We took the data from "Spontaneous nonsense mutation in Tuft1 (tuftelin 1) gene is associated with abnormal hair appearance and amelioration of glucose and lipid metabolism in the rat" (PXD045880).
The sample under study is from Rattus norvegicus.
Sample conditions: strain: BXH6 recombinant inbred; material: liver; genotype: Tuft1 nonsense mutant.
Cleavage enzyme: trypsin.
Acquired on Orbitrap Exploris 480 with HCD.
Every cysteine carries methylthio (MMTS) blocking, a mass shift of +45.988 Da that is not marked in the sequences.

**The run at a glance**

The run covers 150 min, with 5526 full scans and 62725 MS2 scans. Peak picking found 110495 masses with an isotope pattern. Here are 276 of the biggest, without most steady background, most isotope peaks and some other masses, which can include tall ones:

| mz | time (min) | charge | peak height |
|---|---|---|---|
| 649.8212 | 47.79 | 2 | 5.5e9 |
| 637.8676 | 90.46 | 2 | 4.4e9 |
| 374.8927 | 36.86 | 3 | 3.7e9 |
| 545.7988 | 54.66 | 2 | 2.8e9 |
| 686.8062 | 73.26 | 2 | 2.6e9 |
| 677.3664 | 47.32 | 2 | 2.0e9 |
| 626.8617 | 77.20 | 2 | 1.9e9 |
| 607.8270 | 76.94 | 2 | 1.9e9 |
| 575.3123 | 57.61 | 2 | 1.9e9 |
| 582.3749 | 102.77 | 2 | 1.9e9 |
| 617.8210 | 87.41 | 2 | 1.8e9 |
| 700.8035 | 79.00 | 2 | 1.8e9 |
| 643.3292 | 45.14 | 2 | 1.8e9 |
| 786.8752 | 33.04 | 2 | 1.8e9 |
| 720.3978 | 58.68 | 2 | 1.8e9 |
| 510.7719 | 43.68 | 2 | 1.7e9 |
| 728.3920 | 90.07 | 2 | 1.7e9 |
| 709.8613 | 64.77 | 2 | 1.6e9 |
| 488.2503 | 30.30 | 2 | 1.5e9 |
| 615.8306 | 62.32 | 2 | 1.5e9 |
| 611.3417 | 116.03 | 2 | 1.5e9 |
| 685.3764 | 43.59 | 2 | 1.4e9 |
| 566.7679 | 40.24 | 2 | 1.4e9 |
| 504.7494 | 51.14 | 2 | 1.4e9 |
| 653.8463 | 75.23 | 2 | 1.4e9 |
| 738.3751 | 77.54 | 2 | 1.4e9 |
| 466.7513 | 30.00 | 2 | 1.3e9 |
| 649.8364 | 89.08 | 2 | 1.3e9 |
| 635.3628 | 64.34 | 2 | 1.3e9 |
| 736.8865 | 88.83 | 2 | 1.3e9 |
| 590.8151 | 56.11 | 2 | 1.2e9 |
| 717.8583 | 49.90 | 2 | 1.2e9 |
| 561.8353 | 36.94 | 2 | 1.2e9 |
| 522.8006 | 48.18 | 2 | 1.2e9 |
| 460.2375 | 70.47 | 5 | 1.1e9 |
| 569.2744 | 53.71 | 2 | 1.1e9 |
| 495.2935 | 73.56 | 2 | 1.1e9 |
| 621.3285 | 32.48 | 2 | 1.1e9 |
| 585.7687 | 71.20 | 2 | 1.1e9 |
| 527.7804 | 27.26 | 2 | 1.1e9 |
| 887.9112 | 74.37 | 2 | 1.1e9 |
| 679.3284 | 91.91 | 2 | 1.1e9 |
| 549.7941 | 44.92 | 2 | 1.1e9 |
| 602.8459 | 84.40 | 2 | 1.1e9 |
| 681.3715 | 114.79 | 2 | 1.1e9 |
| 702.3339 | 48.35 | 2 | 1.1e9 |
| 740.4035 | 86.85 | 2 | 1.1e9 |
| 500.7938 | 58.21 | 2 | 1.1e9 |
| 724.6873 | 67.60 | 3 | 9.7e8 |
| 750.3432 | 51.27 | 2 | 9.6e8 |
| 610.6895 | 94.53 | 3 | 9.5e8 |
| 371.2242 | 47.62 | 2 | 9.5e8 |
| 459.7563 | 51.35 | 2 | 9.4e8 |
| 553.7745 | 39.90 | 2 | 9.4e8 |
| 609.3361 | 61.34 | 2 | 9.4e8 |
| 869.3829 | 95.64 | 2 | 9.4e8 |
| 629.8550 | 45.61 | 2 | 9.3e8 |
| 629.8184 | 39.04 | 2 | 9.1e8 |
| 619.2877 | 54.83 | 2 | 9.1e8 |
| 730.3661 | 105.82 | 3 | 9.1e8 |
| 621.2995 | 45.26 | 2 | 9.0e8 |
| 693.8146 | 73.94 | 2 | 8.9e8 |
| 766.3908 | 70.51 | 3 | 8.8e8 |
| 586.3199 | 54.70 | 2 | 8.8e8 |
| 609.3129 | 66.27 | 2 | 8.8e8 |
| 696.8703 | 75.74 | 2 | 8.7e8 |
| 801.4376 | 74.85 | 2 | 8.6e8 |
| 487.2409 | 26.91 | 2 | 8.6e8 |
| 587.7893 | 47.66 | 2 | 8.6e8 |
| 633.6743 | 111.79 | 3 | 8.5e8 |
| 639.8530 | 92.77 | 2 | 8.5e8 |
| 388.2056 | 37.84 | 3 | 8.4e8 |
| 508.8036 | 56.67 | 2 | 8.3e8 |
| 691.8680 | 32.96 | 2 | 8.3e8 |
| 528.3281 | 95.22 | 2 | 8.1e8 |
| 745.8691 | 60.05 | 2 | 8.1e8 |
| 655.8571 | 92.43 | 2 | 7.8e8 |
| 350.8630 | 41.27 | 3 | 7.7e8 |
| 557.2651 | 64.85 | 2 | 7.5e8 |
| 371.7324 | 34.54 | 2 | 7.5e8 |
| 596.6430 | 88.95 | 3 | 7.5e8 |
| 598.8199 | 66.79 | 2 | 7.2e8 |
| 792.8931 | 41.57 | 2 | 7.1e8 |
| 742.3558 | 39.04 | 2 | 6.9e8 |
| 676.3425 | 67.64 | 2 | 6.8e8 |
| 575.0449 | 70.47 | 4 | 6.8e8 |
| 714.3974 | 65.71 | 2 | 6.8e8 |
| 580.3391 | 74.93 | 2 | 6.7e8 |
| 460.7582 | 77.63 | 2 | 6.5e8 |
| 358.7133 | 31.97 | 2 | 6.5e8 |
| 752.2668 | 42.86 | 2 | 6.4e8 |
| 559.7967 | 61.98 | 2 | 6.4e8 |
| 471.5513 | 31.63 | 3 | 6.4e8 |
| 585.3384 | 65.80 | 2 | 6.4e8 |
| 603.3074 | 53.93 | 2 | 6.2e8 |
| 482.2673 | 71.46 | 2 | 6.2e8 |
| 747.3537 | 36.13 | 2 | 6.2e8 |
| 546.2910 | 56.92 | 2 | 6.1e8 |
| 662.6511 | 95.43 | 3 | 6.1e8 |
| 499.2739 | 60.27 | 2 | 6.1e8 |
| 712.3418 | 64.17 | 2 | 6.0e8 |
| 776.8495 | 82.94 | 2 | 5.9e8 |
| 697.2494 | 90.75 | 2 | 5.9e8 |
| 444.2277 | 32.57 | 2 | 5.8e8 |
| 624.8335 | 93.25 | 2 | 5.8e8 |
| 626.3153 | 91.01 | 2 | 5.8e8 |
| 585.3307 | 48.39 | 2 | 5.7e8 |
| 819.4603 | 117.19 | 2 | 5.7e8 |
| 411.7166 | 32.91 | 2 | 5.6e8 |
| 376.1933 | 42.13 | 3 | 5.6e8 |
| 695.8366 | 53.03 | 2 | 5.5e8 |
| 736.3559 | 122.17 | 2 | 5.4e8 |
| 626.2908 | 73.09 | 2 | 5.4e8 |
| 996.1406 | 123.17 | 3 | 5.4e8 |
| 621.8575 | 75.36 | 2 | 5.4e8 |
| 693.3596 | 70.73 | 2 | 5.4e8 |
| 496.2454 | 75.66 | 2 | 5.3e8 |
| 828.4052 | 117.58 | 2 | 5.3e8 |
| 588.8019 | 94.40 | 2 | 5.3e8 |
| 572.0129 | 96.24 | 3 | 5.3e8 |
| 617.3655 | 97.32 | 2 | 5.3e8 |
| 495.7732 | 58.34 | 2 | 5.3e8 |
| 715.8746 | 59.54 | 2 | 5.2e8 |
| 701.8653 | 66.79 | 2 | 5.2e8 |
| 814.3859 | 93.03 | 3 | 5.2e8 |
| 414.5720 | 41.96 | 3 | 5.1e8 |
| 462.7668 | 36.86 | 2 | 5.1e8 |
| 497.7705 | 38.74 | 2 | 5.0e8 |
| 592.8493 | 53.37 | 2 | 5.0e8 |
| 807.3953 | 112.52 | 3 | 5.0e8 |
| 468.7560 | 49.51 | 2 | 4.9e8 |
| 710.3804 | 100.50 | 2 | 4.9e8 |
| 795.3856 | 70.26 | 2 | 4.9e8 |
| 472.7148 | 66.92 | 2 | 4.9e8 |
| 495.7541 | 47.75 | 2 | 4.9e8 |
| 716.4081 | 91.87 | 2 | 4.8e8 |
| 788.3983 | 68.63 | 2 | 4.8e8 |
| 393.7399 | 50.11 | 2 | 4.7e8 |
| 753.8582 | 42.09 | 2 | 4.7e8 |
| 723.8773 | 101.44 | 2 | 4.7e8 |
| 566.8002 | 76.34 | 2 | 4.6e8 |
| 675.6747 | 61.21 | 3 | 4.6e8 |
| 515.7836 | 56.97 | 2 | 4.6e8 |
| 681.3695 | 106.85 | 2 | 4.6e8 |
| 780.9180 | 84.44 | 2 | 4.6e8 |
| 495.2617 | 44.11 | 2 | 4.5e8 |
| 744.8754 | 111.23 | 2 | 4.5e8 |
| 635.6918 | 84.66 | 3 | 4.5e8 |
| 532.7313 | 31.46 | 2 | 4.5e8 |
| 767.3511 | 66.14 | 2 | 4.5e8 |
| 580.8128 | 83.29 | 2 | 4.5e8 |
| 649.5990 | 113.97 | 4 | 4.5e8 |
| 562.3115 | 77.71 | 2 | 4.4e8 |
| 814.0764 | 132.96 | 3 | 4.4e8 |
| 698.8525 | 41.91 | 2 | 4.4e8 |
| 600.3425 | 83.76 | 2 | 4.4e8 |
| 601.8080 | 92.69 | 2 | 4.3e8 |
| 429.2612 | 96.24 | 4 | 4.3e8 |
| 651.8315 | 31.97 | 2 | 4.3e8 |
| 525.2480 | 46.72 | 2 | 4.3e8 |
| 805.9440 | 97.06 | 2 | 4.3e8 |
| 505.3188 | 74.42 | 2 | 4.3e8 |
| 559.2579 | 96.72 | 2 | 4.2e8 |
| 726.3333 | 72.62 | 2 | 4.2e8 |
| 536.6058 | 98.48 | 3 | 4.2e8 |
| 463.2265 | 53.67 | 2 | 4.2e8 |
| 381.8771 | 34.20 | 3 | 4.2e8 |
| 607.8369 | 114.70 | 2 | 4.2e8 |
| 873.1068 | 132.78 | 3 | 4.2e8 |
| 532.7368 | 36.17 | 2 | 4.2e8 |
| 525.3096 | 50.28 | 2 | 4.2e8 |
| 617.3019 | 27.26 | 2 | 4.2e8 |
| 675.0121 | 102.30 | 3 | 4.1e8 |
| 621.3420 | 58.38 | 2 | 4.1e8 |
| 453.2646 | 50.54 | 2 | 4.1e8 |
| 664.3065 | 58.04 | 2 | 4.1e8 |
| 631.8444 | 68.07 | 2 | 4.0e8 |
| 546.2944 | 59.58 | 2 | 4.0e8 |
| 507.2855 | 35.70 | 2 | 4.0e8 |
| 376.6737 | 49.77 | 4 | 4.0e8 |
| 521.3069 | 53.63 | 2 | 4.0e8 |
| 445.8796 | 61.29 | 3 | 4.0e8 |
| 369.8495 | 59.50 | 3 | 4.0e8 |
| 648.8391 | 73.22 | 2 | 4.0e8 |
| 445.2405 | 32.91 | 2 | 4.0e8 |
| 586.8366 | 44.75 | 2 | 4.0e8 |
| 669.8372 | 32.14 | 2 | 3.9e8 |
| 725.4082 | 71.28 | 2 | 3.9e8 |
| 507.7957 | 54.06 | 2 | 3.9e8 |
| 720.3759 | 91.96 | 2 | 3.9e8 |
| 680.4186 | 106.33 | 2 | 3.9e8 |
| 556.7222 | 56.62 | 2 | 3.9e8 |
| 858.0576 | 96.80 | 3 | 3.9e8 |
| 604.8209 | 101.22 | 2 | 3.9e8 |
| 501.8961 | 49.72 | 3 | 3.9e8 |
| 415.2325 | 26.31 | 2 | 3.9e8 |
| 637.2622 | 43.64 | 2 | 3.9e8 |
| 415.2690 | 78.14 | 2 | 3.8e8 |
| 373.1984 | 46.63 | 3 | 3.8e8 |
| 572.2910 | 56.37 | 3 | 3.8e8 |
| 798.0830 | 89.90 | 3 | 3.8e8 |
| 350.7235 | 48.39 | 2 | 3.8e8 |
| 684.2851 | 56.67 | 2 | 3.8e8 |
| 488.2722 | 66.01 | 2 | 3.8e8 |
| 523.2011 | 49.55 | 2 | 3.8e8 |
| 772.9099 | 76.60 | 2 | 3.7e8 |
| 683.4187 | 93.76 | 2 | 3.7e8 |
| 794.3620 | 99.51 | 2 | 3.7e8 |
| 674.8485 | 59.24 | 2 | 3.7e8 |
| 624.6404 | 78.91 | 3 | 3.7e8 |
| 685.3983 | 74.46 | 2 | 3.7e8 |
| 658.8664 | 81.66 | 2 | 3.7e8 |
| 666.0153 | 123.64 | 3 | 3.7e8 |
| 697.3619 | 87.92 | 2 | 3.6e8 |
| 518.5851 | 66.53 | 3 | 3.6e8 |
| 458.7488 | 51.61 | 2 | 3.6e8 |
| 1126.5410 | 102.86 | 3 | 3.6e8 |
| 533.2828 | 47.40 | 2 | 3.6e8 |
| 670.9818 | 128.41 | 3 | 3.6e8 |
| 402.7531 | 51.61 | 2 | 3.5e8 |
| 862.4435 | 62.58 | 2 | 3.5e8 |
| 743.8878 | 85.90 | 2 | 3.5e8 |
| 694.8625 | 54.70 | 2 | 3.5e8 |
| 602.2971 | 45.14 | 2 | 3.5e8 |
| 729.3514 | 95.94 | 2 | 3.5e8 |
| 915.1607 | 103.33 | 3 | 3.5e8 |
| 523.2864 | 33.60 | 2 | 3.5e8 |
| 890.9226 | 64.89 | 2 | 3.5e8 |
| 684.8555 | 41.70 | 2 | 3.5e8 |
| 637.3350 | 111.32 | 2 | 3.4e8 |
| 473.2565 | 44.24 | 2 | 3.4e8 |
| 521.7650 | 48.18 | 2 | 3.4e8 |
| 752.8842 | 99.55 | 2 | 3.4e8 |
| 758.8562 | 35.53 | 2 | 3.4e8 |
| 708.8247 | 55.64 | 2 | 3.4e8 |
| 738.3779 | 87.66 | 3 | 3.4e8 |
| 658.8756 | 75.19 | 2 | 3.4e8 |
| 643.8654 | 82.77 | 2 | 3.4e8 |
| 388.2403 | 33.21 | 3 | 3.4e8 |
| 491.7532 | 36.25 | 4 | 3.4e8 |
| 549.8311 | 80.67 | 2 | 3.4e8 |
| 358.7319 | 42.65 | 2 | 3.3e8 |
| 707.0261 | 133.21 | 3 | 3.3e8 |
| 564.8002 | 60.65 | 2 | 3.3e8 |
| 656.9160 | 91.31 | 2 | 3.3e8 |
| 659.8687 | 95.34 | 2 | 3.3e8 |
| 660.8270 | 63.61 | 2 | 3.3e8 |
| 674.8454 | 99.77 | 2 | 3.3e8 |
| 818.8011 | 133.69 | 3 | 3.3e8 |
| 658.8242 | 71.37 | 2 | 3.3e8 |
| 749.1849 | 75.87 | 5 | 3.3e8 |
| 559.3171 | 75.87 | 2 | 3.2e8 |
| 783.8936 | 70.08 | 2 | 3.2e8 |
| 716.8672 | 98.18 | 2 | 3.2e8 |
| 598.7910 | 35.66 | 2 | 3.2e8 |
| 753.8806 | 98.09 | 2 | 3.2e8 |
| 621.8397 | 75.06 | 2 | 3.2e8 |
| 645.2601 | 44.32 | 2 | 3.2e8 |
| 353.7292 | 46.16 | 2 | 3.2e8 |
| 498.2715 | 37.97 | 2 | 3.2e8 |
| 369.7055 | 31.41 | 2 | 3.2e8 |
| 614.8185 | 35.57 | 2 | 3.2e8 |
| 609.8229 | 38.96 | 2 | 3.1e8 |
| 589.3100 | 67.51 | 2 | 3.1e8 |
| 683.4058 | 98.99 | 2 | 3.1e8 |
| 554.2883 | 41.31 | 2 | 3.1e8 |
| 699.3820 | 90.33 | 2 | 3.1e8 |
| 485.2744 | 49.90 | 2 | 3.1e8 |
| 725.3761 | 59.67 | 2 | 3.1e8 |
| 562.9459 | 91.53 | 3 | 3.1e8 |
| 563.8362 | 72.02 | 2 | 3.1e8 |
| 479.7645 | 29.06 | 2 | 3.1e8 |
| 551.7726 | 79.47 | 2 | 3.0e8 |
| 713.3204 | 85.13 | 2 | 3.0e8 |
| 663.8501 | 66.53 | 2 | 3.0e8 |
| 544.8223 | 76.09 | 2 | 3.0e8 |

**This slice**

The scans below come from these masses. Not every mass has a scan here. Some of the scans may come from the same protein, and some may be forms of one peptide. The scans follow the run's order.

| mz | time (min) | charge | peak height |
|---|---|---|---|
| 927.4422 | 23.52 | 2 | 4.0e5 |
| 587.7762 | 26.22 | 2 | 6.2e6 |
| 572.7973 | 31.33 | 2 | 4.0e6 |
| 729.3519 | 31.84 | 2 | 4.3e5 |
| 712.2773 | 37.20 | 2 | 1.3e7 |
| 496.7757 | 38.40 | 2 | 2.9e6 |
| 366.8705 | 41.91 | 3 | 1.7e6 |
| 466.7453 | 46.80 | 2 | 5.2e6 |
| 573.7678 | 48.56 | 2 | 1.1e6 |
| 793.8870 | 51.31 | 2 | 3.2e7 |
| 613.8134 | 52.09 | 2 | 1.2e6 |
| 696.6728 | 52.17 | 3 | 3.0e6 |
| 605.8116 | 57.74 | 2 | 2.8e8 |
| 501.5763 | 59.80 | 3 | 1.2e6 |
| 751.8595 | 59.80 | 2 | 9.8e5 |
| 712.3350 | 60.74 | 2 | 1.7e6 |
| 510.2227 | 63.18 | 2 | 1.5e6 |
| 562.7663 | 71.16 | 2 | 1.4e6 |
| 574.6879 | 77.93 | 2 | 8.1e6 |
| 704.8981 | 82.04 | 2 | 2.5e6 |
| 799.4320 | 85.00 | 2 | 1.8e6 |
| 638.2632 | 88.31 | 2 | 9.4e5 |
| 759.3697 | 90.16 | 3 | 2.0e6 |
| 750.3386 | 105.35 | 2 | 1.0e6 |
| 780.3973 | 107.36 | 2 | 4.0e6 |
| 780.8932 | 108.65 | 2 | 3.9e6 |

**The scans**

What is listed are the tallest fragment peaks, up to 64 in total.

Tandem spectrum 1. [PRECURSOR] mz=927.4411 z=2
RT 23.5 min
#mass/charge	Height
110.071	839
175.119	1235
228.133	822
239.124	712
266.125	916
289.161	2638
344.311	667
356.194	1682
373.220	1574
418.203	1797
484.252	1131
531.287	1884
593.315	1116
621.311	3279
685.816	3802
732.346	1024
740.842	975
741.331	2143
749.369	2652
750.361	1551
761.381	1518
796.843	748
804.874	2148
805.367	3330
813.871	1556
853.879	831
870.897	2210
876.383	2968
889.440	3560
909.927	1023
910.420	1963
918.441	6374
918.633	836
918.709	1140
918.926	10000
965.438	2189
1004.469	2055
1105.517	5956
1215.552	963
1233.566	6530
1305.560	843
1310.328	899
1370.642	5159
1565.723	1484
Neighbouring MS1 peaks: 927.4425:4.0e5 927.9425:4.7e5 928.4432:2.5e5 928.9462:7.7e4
Ions assigned:
175.119	y1
289.161	y2
418.203	y3
531.287	y4
761.381	y6
889.440	y7
1004.469	y8
1105.517	y9
1233.566	y10
1370.642	y11
685.816	y11^2
813.871	y13^2
870.897	y14^2
228.133	b2
356.194	b3
484.252	b4
621.311	b5
749.369	b6
965.438	b8
1565.723	b13
1215.552	y10-H2O
740.842	y12-H2O^2
741.331	y12-NH3^2
804.874	y13-H2O^2
805.367	y13-NH3^2
732.346	b6-NH3
1305.560	b11-H2O
593.315	a5
918.441	p-H2O^2
918.926	p-NH3^2
266.125	QH internal
110.071	imm H
Candidates: {"LNQQHQTDQTELENR": "99%"}

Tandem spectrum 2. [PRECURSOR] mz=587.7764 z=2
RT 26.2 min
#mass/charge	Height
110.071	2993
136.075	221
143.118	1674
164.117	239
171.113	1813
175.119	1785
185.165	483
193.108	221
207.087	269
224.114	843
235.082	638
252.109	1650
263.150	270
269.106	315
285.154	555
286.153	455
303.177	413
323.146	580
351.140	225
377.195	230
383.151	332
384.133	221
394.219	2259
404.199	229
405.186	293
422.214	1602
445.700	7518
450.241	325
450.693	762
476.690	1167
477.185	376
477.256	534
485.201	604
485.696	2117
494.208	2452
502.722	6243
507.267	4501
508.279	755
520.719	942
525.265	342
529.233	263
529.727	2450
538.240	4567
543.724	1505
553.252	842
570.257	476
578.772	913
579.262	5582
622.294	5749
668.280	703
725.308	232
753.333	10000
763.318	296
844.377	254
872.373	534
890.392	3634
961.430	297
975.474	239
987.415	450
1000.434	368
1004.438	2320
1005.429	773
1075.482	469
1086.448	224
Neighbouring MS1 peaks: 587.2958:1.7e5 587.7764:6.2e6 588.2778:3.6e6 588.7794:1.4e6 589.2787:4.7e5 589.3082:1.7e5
Ions assigned:
175.119	y1
303.177	y2
450.241	y3
507.267	y4
622.294	y5
753.333	y6
890.392	y7
445.700	y7^2
1004.438	y8
502.722	y8^2
1075.482	y9
538.240	y9^2
171.113	b2
285.154	b3
422.214	b4
553.252	b5
668.280	b6
725.308	b7
872.373	b8
1000.434	b9
286.153	y2-NH3
987.415	y8-NH3
494.208	y8-NH3^2
529.233	y9-H2O^2
529.727	y9-NH3^2
405.186	b4-NH3
143.118	a2
394.219	a4
844.377	a8
578.772	p-H2O^2
579.262	p-NH3^2
224.114	NH-CO internal
252.109	NH internal
269.106	HM internal
323.146	ANH internal
383.151	NHM internal
384.133	HMD internal
110.071	imm H
Candidates: {"VANHMDGFQR": "99%"}

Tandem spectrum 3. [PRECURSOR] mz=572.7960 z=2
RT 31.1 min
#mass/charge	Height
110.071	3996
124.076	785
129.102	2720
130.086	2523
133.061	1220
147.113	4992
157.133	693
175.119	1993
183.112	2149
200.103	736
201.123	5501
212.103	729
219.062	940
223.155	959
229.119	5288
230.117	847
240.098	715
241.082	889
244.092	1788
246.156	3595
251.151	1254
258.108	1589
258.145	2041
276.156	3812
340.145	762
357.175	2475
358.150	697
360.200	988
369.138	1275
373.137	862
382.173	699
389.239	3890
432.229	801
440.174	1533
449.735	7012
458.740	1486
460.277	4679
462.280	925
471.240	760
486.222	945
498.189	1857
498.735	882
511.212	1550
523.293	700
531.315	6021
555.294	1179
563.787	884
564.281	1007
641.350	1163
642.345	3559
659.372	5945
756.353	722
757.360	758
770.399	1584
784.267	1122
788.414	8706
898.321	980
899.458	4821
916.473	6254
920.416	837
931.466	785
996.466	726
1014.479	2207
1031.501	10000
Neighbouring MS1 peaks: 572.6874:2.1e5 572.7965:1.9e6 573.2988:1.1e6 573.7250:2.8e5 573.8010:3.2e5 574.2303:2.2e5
Ions assigned:
147.113	y1
276.156	y2
389.239	y3
460.277	y4
531.315	y5
659.372	y6
788.414	y7
916.473	y8
458.740	y8^2
1031.501	y9
229.119	b2
357.175	b3
486.222	b4
756.353	b7
129.102	y1-H2O
130.086	y1-NH3
258.145	y2-H2O
642.345	y6-NH3
770.399	y7-H2O
449.735	y8-H2O^2
1014.479	y9-NH3
201.123	a2
563.787	p-H2O^2
564.281	p-NH3^2
200.103	QA internal
240.098	QE-H2O internal
244.092	DQ internal
258.108	QE internal
373.137	DQE internal
Candidates: {"LDQEQAALEK": "99%"}

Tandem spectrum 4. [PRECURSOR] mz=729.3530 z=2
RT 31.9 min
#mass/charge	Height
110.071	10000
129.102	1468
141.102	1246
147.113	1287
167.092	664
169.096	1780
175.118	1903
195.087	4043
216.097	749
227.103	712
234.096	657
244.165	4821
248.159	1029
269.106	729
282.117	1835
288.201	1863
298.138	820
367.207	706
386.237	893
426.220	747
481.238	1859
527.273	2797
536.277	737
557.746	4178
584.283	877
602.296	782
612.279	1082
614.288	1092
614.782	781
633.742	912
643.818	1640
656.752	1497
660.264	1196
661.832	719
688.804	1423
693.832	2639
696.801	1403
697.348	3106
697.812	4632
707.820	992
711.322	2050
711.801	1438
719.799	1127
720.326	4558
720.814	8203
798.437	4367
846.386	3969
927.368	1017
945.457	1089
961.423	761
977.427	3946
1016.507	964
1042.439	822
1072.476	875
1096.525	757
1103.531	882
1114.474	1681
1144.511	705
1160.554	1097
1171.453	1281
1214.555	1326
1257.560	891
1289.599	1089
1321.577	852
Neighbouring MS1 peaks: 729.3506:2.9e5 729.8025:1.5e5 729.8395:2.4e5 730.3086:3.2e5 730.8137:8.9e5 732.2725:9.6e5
Ions assigned:
147.113	y1
244.165	y2
386.237	y4
798.437	y8
945.457	y9
1016.507	y10
1103.531	y11
1160.554	y12
1289.599	y13
693.832	y14^2
169.096	b2
298.138	b3
660.264	b7
1072.476	b11
129.102	y1-H2O
661.832	y14-CH4SO^2
141.102	a2
697.348	p-CH4SO^2
216.097	GSA internal
Candidates: {"APEGSAM[Oxidation]PVTDAAPK": "99%"}

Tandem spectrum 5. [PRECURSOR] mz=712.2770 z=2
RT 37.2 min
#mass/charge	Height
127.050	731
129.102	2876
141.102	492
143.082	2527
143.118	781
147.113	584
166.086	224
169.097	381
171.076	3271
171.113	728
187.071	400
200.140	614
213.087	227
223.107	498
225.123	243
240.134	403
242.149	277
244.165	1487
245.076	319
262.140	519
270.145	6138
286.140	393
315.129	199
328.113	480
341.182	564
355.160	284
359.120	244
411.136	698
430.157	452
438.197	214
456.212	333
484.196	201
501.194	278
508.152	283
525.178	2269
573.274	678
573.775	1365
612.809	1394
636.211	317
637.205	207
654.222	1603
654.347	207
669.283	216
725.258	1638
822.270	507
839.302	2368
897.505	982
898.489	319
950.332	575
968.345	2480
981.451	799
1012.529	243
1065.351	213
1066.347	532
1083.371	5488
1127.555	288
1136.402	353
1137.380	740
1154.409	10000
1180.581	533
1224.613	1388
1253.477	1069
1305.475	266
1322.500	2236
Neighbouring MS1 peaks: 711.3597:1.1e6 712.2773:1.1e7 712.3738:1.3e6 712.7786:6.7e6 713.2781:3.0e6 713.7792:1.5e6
Ions assigned:
147.113	y1
411.136	y3
525.178	y4
950.332	y7
129.102	y1-H2O
508.152	y4-NH3
Candidates: {"KMDVYICNDCK": "50%", "KMDVYICNCDK": "15%"}
These differ by one swap of neighbours.
Probably co-isolated: AKPDDPSLLQDPK [z=2] - b2 200.140, y2 244.165, y8 897.505, y9 1012.529, y10 1127.555, b11 1180.581, y11 1224.613

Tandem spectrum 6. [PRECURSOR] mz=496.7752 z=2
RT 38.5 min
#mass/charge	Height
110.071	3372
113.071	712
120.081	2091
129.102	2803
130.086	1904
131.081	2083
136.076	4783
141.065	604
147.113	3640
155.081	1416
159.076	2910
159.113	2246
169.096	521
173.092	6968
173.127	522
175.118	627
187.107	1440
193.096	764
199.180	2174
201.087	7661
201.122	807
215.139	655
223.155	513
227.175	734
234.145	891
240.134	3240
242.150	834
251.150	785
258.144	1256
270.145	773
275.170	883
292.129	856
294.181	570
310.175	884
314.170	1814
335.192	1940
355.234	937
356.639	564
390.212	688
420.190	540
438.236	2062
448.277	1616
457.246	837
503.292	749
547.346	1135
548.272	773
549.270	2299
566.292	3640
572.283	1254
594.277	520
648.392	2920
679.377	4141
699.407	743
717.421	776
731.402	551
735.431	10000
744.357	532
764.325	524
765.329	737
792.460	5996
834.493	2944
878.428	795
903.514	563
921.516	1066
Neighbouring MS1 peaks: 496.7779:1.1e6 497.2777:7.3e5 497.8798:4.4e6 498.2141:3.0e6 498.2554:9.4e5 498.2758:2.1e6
Ions assigned:
147.113	y1
275.170	y2
438.236	y3
566.292	y4
679.377	y5
792.460	y6
201.087	b2
314.170	b3
129.102	y1-H2O
130.086	y1-NH3
258.144	y2-NH3
549.270	y4-NH3
173.092	a2
199.180	LI-CO internal
227.175	LI internal
242.150	IQ internal
292.129	QY internal
355.234	LIQ internal
420.190	QYQ internal
136.076	imm Y
Candidates: {"AELIQYQK": "99%"}

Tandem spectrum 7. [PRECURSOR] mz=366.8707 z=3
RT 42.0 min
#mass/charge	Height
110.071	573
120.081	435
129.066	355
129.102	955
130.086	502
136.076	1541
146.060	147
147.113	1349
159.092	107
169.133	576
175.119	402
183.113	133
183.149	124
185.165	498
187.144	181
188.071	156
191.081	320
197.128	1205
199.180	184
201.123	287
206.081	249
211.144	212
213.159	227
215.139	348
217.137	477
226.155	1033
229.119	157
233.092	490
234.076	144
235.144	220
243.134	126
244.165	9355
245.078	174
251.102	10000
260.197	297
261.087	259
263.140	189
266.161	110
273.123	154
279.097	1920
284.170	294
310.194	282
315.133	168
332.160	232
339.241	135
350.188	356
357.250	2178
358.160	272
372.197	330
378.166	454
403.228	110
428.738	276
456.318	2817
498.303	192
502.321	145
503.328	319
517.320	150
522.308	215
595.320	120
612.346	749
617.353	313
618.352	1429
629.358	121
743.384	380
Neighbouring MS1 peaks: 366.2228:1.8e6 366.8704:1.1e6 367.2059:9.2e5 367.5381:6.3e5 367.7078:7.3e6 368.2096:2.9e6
Ions assigned:
147.113	y1
284.170	y2
498.303	y4
612.346	y5
743.384	y6
372.197	y6^2
428.738	y7^2
243.134	b2
129.102	y1-H2O
130.086	y1-NH3
266.161	y2-H2O
595.320	y5-NH3
215.139	a2
110.071	imm H
Candidates: {"EILMNTLHK": "90%"}

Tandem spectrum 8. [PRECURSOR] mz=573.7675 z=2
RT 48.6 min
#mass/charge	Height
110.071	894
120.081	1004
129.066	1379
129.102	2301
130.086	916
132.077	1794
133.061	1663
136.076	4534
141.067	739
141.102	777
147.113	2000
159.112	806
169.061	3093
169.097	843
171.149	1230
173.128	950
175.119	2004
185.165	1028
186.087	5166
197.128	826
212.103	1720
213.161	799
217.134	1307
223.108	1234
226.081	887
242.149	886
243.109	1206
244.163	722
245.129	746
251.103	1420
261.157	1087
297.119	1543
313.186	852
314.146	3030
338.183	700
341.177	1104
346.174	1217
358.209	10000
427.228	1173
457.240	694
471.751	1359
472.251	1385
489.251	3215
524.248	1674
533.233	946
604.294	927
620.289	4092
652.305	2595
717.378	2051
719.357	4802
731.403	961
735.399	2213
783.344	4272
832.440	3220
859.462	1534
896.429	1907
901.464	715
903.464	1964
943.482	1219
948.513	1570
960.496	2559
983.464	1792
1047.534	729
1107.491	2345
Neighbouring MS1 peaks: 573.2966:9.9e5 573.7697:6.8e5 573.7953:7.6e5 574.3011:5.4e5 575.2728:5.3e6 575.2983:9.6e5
Ions assigned:
175.119	y1
338.183	y2
524.248	y4
652.305	y5
783.344	y6
896.429	y7
983.464	y8
251.103	b2
346.174	b3-H2O
223.108	a2
136.076	imm Y
Candidates: {"YSIMQGEYR": "99%"}

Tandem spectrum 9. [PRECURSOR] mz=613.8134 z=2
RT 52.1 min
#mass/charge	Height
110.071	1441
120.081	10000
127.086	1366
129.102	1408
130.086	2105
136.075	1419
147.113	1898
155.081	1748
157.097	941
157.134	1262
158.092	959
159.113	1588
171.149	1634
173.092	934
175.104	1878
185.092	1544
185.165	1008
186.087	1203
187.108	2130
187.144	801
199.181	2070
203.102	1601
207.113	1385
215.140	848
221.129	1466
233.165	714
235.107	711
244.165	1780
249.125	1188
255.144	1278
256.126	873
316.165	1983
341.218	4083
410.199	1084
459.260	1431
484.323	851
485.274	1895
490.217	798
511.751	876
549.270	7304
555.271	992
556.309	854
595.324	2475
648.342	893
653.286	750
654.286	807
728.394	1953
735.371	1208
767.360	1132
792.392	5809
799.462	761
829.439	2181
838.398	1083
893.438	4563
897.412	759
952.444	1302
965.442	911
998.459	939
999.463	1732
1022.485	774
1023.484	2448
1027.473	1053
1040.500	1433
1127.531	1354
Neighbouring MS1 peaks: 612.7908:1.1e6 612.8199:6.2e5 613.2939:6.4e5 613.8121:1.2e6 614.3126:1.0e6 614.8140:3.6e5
Ions assigned:
147.113	y1
549.270	y5
648.342	y6
735.371	y7
792.392	y8
893.438	y9
1040.500	y10
1127.531	y11
187.108	b2
129.102	y1-H2O
130.086	y1-NH3
485.274	y5-CH4SO
728.394	y8-CH4SO
829.439	y9-CH4SO
1023.484	y10-NH3
511.751	y10-H2O^2
555.271	y11-H2O^2
316.165	b3-H2O
159.113	a2
207.113	SF-CO internal
221.129	FT-CO internal
235.107	SF internal
249.125	FT internal
120.081	imm F
Candidates: {"VSFTGSVPTGM[Oxidation]K": "99%"}

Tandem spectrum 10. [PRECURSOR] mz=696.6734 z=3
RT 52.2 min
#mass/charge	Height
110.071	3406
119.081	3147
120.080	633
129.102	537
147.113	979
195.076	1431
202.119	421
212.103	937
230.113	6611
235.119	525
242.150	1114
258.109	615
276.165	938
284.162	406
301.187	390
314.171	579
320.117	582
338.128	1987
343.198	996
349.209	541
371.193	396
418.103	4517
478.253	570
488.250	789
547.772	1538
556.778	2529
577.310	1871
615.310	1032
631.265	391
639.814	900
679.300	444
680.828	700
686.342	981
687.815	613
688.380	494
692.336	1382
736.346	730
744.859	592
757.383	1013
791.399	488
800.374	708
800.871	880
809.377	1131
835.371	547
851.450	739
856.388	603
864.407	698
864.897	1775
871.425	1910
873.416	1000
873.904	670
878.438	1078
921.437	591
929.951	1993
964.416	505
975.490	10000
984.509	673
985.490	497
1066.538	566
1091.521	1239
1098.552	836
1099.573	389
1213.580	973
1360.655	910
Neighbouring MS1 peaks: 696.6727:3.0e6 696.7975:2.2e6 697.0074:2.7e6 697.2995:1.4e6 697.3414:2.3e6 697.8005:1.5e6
Ions assigned:
147.113	y1
349.209	y3
478.253	y4
615.310	y5
686.342	y6
757.383	y7
871.425	y8
984.509	y9
1098.552	y10
1213.580	y11
1360.655	y12
680.828	y12^2
744.859	y13^2
809.377	y14^2
873.416	y15^2
929.951	y16^2
230.113	b2
343.198	b3
129.102	y1-H2O
736.346	y13-NH3^2
800.374	y14-H2O^2
800.871	y14-NH3^2
864.407	y15-H2O^2
864.897	y15-NH3^2
921.437	y16-NH3^2
212.103	b2-H2O
202.119	a2
242.150	QL internal
258.109	QE internal
371.193	LQE internal
110.071	imm H
120.080	imm F
Candidates: {"TQLQEQFDNLNAAHETTK": "99%"}
Probably co-isolated: MCHPSVDGFTPR [z=2] - b3 418.103, y5 577.310, y6 692.336, y8 878.438, y9 975.490

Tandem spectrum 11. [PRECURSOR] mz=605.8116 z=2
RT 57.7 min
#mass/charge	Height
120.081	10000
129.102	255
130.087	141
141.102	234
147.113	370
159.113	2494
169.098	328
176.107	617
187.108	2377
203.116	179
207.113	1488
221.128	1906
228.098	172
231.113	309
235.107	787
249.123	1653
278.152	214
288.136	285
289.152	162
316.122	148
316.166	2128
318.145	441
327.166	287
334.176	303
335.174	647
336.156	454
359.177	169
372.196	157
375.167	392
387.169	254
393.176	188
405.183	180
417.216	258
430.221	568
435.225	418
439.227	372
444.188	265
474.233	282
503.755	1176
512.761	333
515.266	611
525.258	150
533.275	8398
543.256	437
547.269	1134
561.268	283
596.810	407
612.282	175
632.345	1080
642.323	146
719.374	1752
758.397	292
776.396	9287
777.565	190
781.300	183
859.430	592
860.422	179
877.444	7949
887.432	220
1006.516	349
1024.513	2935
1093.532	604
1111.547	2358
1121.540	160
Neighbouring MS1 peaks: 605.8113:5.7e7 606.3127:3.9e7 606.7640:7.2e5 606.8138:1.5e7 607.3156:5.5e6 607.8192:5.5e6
Relative to scan 9, this peptide measures about 16.00 Da lighter. Recurring here: that scan's b2 and y1. Shifted by that mass: scan 9's y5 to 533.275, y6 to 632.345, y7 to 719.374, y8 to 776.396, y9 to 877.444.
Ions assigned:
147.113	y1
278.152	y2
335.174	y3
533.275	y5
632.345	y6
719.374	y7
776.396	y8
877.444	y9
439.227	y9^2
1024.513	y10
512.761	y10^2
1111.547	y11
187.108	b2
334.176	b3
435.225	b4
129.102	y1-H2O
130.087	y1-NH3
318.145	y3-NH3
515.266	y5-H2O
859.430	y9-H2O
860.422	y9-NH3
430.221	y9-H2O^2
503.755	y10-H2O^2
1093.532	y11-H2O
547.269	y11-H2O^2
169.098	b2-H2O
316.166	b3-H2O
417.216	b4-H2O
474.233	b5-H2O
561.268	b6-H2O
159.113	a2
596.810	p-H2O^2
207.113	SF-CO internal
221.128	FT-CO internal
231.113	FT-H2O internal
235.107	SF internal
249.123	FT internal
336.156	SFT internal
387.169	PTGM internal
393.176	SFTG internal
120.081	imm F
Candidates: {"VSFTGSVPTGMK": "99%"}

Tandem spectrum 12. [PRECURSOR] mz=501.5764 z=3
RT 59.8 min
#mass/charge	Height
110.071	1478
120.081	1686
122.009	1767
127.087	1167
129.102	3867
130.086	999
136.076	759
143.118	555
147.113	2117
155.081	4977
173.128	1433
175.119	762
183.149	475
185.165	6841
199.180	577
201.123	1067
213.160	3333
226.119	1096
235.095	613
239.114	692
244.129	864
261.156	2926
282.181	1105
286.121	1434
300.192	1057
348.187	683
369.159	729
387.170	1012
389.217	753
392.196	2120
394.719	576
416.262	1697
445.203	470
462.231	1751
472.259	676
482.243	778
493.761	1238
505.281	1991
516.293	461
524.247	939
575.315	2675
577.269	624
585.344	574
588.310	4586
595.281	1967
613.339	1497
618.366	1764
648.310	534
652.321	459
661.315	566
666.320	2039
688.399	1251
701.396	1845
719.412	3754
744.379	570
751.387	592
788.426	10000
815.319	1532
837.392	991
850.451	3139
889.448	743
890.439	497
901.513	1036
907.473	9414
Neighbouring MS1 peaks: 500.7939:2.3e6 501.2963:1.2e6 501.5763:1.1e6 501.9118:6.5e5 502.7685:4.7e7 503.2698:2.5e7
Ions assigned:
147.113	y1
261.156	y2
348.187	y3
462.231	y4
575.315	y5
688.399	y6
837.392	y7
239.114	b2
524.247	b5
595.281	b6
666.320	b7
815.319	b8
129.102	y1-H2O
130.086	y1-NH3
244.129	y2-NH3
445.203	y4-NH3
577.269	b6-H2O
648.310	b7-H2O
110.071	imm H
Candidates: {"HTLDGAACLLNSNK": "99%"}

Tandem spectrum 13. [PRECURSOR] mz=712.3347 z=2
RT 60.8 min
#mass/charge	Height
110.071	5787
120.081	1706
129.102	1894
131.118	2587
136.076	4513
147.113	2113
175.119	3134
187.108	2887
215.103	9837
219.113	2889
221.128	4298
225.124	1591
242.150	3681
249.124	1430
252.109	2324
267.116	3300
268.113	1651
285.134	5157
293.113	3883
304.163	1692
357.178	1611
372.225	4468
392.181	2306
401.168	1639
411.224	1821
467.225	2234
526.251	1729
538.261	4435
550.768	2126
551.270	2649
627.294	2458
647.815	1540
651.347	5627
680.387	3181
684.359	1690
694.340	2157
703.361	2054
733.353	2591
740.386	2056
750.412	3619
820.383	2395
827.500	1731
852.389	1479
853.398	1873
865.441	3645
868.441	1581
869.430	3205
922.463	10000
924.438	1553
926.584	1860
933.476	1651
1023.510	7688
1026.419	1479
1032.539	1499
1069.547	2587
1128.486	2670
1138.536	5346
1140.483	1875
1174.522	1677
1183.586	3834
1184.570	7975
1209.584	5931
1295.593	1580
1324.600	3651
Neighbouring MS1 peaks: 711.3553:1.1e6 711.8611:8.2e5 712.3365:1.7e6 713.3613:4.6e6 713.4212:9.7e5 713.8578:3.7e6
Ions assigned:
175.119	y1
304.163	y2
467.225	y3
538.261	y4
651.347	y5
750.412	y6
865.441	y7
922.463	y8
1023.510	y9
1138.536	y10
1209.584	y11
1324.600	y12
215.103	b2
401.168	b4
187.108	a2
136.076	imm Y
Candidates: {"VDADTGDVLAYER": "90%"}

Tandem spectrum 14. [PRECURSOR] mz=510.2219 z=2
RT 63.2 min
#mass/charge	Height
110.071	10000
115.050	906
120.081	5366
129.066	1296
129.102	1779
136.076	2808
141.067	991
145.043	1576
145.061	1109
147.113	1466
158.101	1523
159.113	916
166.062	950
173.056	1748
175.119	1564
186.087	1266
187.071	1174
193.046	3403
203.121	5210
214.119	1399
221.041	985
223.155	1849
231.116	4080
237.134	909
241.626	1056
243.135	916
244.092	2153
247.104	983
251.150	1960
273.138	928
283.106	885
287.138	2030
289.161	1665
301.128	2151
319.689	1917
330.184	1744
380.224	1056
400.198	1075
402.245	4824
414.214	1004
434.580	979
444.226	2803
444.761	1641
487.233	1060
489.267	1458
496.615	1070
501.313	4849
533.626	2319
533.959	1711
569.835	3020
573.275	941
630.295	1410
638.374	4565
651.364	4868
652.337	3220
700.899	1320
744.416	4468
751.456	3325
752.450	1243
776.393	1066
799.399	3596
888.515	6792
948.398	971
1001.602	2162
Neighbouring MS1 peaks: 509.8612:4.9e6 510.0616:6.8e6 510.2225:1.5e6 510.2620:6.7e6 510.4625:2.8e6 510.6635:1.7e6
Ions assigned:
147.113	y1
489.267	y4
652.337	y5
799.399	y6
948.398	y7
221.041	b2
129.102	y1-H2O
193.046	a2
120.081	imm F
136.076	imm Y
Candidates: {"ACFYNLDK": "99%"}

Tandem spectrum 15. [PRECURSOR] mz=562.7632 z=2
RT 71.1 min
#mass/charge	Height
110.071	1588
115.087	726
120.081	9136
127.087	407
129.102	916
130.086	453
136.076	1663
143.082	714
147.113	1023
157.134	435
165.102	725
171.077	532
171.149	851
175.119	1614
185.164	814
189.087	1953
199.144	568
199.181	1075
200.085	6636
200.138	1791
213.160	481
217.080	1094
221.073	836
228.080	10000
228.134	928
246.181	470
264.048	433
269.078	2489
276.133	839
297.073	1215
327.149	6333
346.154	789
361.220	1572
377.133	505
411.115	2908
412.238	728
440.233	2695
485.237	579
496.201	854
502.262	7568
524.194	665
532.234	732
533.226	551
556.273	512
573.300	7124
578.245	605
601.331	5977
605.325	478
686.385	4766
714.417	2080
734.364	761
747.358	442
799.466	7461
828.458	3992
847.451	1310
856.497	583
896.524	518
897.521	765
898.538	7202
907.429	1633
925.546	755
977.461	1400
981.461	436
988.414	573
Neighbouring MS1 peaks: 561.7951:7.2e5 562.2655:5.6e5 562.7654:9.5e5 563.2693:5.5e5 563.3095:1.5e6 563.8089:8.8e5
Ions assigned:
175.119	y1
502.262	y4
601.331	y5
714.417	y6
828.458	y7
977.461	y8
297.073	b2
411.115	b3
524.194	b4
485.237	y4-NH3
269.078	a2
377.133	CNI internal
120.081	imm F
Candidates: {"FCNIVPTER": "99%"}

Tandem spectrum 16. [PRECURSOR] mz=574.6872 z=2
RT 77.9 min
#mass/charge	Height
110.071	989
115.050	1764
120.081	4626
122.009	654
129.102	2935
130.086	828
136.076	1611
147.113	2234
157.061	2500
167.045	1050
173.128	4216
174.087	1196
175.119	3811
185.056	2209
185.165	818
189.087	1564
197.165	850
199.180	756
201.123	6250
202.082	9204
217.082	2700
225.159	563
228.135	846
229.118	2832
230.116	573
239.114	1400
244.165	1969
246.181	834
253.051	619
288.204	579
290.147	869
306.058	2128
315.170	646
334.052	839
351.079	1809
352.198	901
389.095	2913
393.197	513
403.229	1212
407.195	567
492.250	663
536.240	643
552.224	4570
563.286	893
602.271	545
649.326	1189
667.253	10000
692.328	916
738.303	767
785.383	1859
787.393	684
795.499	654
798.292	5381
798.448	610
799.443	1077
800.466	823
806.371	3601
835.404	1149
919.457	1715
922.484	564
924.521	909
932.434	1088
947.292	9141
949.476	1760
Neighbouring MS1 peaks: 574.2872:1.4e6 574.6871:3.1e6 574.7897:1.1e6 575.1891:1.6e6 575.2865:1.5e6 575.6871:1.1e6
Ions assigned:
175.119	y1
290.147	y2
403.229	y3
552.224	y4
667.253	y5
798.292	y6
947.292	y7
202.082	b2
351.079	b3
185.056	b2-NH3
334.052	b3-NH3
174.087	a2
Candidates: {"SNCMDCLDR": "99%"}
Probably co-isolated: DLINEAMDVK [z=2] - y1 147.113, b2 229.118, y2 246.181, y4 492.250, y5 563.286, y6 692.328, y7 806.371, y8 919.457

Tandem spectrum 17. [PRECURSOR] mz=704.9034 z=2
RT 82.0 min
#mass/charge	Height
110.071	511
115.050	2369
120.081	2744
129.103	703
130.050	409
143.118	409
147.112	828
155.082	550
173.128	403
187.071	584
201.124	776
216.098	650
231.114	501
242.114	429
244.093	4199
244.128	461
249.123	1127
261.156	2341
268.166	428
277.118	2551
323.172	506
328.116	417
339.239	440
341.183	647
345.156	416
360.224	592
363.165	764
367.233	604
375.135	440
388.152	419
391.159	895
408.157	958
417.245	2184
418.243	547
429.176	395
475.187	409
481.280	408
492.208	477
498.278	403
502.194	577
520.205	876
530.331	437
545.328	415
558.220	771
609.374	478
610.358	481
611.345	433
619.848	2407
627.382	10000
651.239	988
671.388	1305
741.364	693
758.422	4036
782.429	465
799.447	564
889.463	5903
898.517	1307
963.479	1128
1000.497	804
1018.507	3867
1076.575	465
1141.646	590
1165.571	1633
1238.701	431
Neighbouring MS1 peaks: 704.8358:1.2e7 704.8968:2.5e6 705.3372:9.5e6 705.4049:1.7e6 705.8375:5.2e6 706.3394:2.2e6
Ions assigned:
147.112	y1
671.388	y6
799.447	y7
898.517	y8
1141.646	y11
1238.701	y12
619.848	y12^2
268.166	b3
610.358	b7
129.103	y1-H2O
782.429	y7-NH3
143.118	a2
242.114	PGS internal
244.128	GSV internal
341.183	PGSV internal
Candidates: {"GLPGSVVQPAGIWK": "90%"}
Probably co-isolated: GGEFEMMPLGVNK [z=2] - b2 115.050, b3 244.093, y2 261.156, y3 360.224, b4 391.159, y4 417.245, b5 520.205, y5 530.331, y6 627.382, y7 758.422, y8 889.463, y9 1018.507, y10 1165.571

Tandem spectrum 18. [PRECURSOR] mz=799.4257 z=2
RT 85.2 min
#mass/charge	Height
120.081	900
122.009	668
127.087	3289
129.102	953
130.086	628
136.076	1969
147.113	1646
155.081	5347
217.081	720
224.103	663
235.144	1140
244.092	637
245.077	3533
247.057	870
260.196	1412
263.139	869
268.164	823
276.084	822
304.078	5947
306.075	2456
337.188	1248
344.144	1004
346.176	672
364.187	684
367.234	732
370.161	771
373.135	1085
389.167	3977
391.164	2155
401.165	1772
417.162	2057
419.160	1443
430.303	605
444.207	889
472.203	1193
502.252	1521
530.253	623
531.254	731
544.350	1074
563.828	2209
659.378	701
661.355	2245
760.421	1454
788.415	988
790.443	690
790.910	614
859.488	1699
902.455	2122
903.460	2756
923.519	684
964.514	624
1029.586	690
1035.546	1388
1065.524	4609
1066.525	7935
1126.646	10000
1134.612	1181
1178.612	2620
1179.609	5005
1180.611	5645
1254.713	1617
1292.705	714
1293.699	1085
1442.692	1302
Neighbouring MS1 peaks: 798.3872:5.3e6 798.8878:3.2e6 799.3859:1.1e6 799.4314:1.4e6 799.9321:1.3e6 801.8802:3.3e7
Ions assigned:
147.113	y1
661.355	y7
760.421	y8
859.488	y9
1029.586	y11
1126.646	y12
563.828	y12^2
1254.713	y14
245.077	b2
344.144	b3
401.165	b4
472.203	b5
1180.611	b13
129.102	y1-H2O
130.086	y1-NH3
217.081	a2
444.207	a5
790.910	p-NH3^2
268.164	PGI internal
367.234	PGIV internal
Candidates: {"DEVGAPGIVVGVSVDGK": "99%"}

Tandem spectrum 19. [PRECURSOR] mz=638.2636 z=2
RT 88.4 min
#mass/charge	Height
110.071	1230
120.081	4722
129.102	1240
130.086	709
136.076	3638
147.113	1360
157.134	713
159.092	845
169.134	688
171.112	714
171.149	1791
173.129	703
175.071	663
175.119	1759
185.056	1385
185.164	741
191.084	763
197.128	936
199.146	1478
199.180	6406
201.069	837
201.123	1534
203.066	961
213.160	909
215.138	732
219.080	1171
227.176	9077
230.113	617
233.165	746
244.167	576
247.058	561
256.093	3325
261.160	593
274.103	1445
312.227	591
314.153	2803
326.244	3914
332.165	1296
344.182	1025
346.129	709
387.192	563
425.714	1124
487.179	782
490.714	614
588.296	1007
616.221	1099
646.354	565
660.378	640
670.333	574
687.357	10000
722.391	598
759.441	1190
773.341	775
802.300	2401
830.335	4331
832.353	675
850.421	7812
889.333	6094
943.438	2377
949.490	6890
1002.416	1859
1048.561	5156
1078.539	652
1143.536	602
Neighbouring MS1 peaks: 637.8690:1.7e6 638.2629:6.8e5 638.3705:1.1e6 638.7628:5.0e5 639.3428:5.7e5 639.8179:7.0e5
Ions assigned:
175.119	y1
487.179	y3
616.221	y4
802.300	y5
889.333	y6
1002.416	y7
203.066	b2
274.103	b3
185.056	b2-H2O
256.093	b3-H2O
175.071	a2
136.076	imm Y
159.092	imm W
Candidates: {"DSALSWEYCR": "99%"}
Probably co-isolated: LLVVYPWTQR [z=2] - b2 227.176, b3 326.244, y5 687.357, y6 850.421, y7 949.490, y8 1048.561

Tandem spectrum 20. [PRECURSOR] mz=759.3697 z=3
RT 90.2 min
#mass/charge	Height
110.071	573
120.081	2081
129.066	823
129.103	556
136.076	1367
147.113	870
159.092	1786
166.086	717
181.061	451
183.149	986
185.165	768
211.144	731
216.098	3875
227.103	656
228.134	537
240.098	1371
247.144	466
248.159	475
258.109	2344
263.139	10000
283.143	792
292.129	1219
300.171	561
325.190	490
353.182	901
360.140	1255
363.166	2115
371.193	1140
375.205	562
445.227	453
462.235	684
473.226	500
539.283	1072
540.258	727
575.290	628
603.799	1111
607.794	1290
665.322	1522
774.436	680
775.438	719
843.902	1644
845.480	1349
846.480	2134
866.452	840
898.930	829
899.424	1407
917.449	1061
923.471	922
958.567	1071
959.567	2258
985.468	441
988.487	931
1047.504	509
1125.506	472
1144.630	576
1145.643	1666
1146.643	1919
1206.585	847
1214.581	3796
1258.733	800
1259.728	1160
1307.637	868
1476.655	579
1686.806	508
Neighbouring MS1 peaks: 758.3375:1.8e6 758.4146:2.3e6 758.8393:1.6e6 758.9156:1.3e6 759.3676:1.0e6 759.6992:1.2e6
Ions assigned:
147.113	y1
917.449	y9
988.487	y10
1214.581	y12
607.794	y12^2
1476.655	y14
1686.806	y16
843.902	y16^2
216.098	b2
363.166	b3
462.235	b4
129.103	y1-H2O
898.930	y17-H2O^2
240.098	EAG-H2O internal
258.109	EAG internal
325.190	VQP internal
360.140	PIC internal
375.205	QFV internal
473.226	PICL internal
110.071	imm H
120.081	imm F
899.424	y17-H2O^2 iso1
Candidates: {"SQFVQPICLPEAGSSFPTGHK": "90%"}

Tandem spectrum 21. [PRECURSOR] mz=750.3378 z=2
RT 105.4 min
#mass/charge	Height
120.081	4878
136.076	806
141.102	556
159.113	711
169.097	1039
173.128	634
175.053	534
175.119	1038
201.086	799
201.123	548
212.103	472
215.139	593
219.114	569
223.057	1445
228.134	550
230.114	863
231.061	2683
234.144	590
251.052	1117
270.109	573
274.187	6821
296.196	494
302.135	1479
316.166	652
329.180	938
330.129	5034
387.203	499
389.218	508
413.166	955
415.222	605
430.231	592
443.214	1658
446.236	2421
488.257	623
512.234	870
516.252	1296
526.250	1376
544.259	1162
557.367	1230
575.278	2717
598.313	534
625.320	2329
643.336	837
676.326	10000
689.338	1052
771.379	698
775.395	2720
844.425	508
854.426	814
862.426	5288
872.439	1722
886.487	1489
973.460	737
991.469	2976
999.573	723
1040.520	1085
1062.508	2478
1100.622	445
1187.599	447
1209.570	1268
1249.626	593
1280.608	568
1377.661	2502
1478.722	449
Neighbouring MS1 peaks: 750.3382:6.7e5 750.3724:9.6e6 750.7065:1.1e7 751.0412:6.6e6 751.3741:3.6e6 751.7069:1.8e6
Ions assigned:
234.144	y2
557.367	y5
886.487	y8
999.573	y9
1100.622	y10
1249.626	y11
625.320	y11^2
251.052	b2
223.057	a2
Candidates: {"TCCTLDDVPLISK": "90%"}

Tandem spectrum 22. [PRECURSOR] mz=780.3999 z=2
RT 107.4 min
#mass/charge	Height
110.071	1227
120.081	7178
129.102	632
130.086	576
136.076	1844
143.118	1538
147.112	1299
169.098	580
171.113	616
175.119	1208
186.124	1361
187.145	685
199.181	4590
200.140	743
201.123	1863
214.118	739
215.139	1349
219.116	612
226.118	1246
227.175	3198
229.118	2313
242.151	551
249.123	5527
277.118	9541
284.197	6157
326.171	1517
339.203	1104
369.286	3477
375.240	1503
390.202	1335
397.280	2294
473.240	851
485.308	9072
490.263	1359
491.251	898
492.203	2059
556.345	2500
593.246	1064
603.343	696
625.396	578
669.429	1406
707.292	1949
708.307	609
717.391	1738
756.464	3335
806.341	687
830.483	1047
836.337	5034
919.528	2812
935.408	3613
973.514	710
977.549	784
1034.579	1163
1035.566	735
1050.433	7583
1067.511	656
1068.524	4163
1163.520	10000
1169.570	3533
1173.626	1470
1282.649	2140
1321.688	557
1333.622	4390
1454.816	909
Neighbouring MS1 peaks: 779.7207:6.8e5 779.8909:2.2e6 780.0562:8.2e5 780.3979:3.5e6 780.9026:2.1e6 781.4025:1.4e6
Ions assigned:
175.119	y1
492.203	y4
707.292	y6
836.337	y7
935.408	y8
1050.433	y9
1163.520	y10
1333.622	y12
227.175	b2
284.197	b3
397.280	b4
625.396	b6
199.181	a2
369.286	a4
Candidates: {"LLGILDVENTPCAR": "99%"}
Probably co-isolated: FELTCYSLAPQIK [z=2] - y1 147.112, b2 277.118, b3 390.202, y4 485.308, b4 491.251, y5 556.345, y6 669.429, y7 756.464, y8 919.528, y9 1068.524, y10 1169.570, y11 1282.649

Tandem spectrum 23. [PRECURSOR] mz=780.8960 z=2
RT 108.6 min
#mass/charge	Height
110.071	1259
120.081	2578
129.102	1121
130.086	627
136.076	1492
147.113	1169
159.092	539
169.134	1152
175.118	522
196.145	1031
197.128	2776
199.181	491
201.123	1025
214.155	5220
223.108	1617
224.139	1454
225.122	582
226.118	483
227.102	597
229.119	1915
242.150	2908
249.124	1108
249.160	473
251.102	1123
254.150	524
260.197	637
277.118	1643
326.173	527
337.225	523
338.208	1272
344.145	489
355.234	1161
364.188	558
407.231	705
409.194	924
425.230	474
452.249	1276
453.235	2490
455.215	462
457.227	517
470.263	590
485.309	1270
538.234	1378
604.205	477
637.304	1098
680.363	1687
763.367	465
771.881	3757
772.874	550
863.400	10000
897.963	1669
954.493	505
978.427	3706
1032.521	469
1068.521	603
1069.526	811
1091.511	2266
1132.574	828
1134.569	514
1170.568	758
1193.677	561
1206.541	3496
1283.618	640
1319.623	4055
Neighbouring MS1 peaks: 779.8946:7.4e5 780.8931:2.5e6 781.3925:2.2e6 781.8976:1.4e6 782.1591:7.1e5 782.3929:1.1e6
Ions assigned:
147.113	y1
260.197	y2
409.194	y3
538.234	y4
637.304	y5
863.400	y7
978.427	y8
1091.511	y9
1206.541	y10
1319.623	y11
242.150	b2
355.234	b3
470.263	b4
129.102	y1-H2O
130.086	y1-NH3
224.139	b2-H2O
225.122	b2-NH3
337.225	b3-H2O
338.208	b3-NH3
452.249	b4-H2O
453.235	b4-NH3
680.363	b6-H2O
1134.569	b10-H2O
214.155	a2
771.881	p-H2O^2
201.123	LD-CO internal
227.102	PE internal
229.119	LD internal
326.173	LDP internal
344.145	DLD internal
455.215	LDPE internal
457.227	LDLD internal
Candidates: {"QLLDLDPEVECLK": "90%"}

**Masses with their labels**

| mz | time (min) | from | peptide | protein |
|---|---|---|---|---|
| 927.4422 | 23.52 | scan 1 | LNQQHQTDQTELENR | Mtus1 |
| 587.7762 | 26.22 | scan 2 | VANHMDGFQR | Sacm1l |
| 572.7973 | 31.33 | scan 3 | LDQEQAALEK | Ccdc93 |
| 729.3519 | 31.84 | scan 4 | APEGSAM[Oxidation]PVTDAAPK | Septin9 |
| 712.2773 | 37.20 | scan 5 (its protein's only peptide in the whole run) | KMDVYICNDCK (only a guess) | Bptf, if the peptide is right (rests on one peptide) |
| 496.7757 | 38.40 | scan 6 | AELIQYQK | Ccdc93 |
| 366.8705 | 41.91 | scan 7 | EILMNTLHK | Vwa8 |
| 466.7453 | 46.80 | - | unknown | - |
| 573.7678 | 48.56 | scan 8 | YSIMQGEYR | Cdh5 |
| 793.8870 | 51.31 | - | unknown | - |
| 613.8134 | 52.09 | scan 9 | VSFTGSVPTGM[Oxidation]K | Aldh9a1 |
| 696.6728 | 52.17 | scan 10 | TQLQEQFDNLNAAHETTK | Mtus1 |
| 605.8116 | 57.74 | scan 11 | VSFTGSVPTGMK | Aldh9a1 |
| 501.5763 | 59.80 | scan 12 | HTLDGAACLLNSNK | Mob4 |
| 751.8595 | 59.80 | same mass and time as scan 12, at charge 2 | HTLDGAACLLNSNK | Mob4 |
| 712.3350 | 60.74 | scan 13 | VDADTGDVLAYER | Cdh5 |
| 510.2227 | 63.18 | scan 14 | ACFYNLDK | Rbm17 |
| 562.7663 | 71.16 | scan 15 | FCNIVPTER | Hgfac |
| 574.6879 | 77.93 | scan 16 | SNCMDCLDR | Sacm1l |
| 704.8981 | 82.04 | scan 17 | GLPGSVVQPAGIWK | Alg3 |
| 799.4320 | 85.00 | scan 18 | DEVGAPGIVVGVSVDGK | Lactb |
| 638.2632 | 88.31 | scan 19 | DSALSWEYCR | Hgfac |
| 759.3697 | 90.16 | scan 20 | SQFVQPICLPEAGSSFPTGHK | Hgfac |
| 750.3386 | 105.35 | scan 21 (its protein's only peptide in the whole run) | TCCTLDDVPLISK | Tmem150a (rests on one peptide) |
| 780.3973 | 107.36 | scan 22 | LLGILDVENTPCAR | Cox20 |
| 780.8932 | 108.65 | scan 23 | QLLDLDPEVECLK | Golph3 |

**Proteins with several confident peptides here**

- Scans 1 and 10: 2 peptides of Microtubule-associated tumor suppressor 1 homolog (Mtus1, Q6IMY1). These scans cover residues 162-176 and 201-218 of its 440 residues.
- Scans 2 and 16: 2 peptides of Phosphatidylinositol-3-phosphatase SAC1 (Sacm1l, Q9ES21). These scans cover residues 281-290 and 387-395 of its 587 residues.
- Scans 3 and 6: 2 peptides of Coiled-coil domain-containing protein 93 (Ccdc93, Q5BJT7). These scans cover residues 364-373 and 490-497 of its 629 residues.
- Scans 8 and 13: 2 peptides of Cadherin-5 (Cdh5, F1M7E5). These scans cover residues 85-97 and 285-293 of its 777 residues.
- Scans 15, 19 and 20: 3 peptides of Hepatocyte growth factor activator serine protease (Hgfac, F7ELL4). These scans cover residues 312-320, 389-398 and 550-570 of its 691 residues.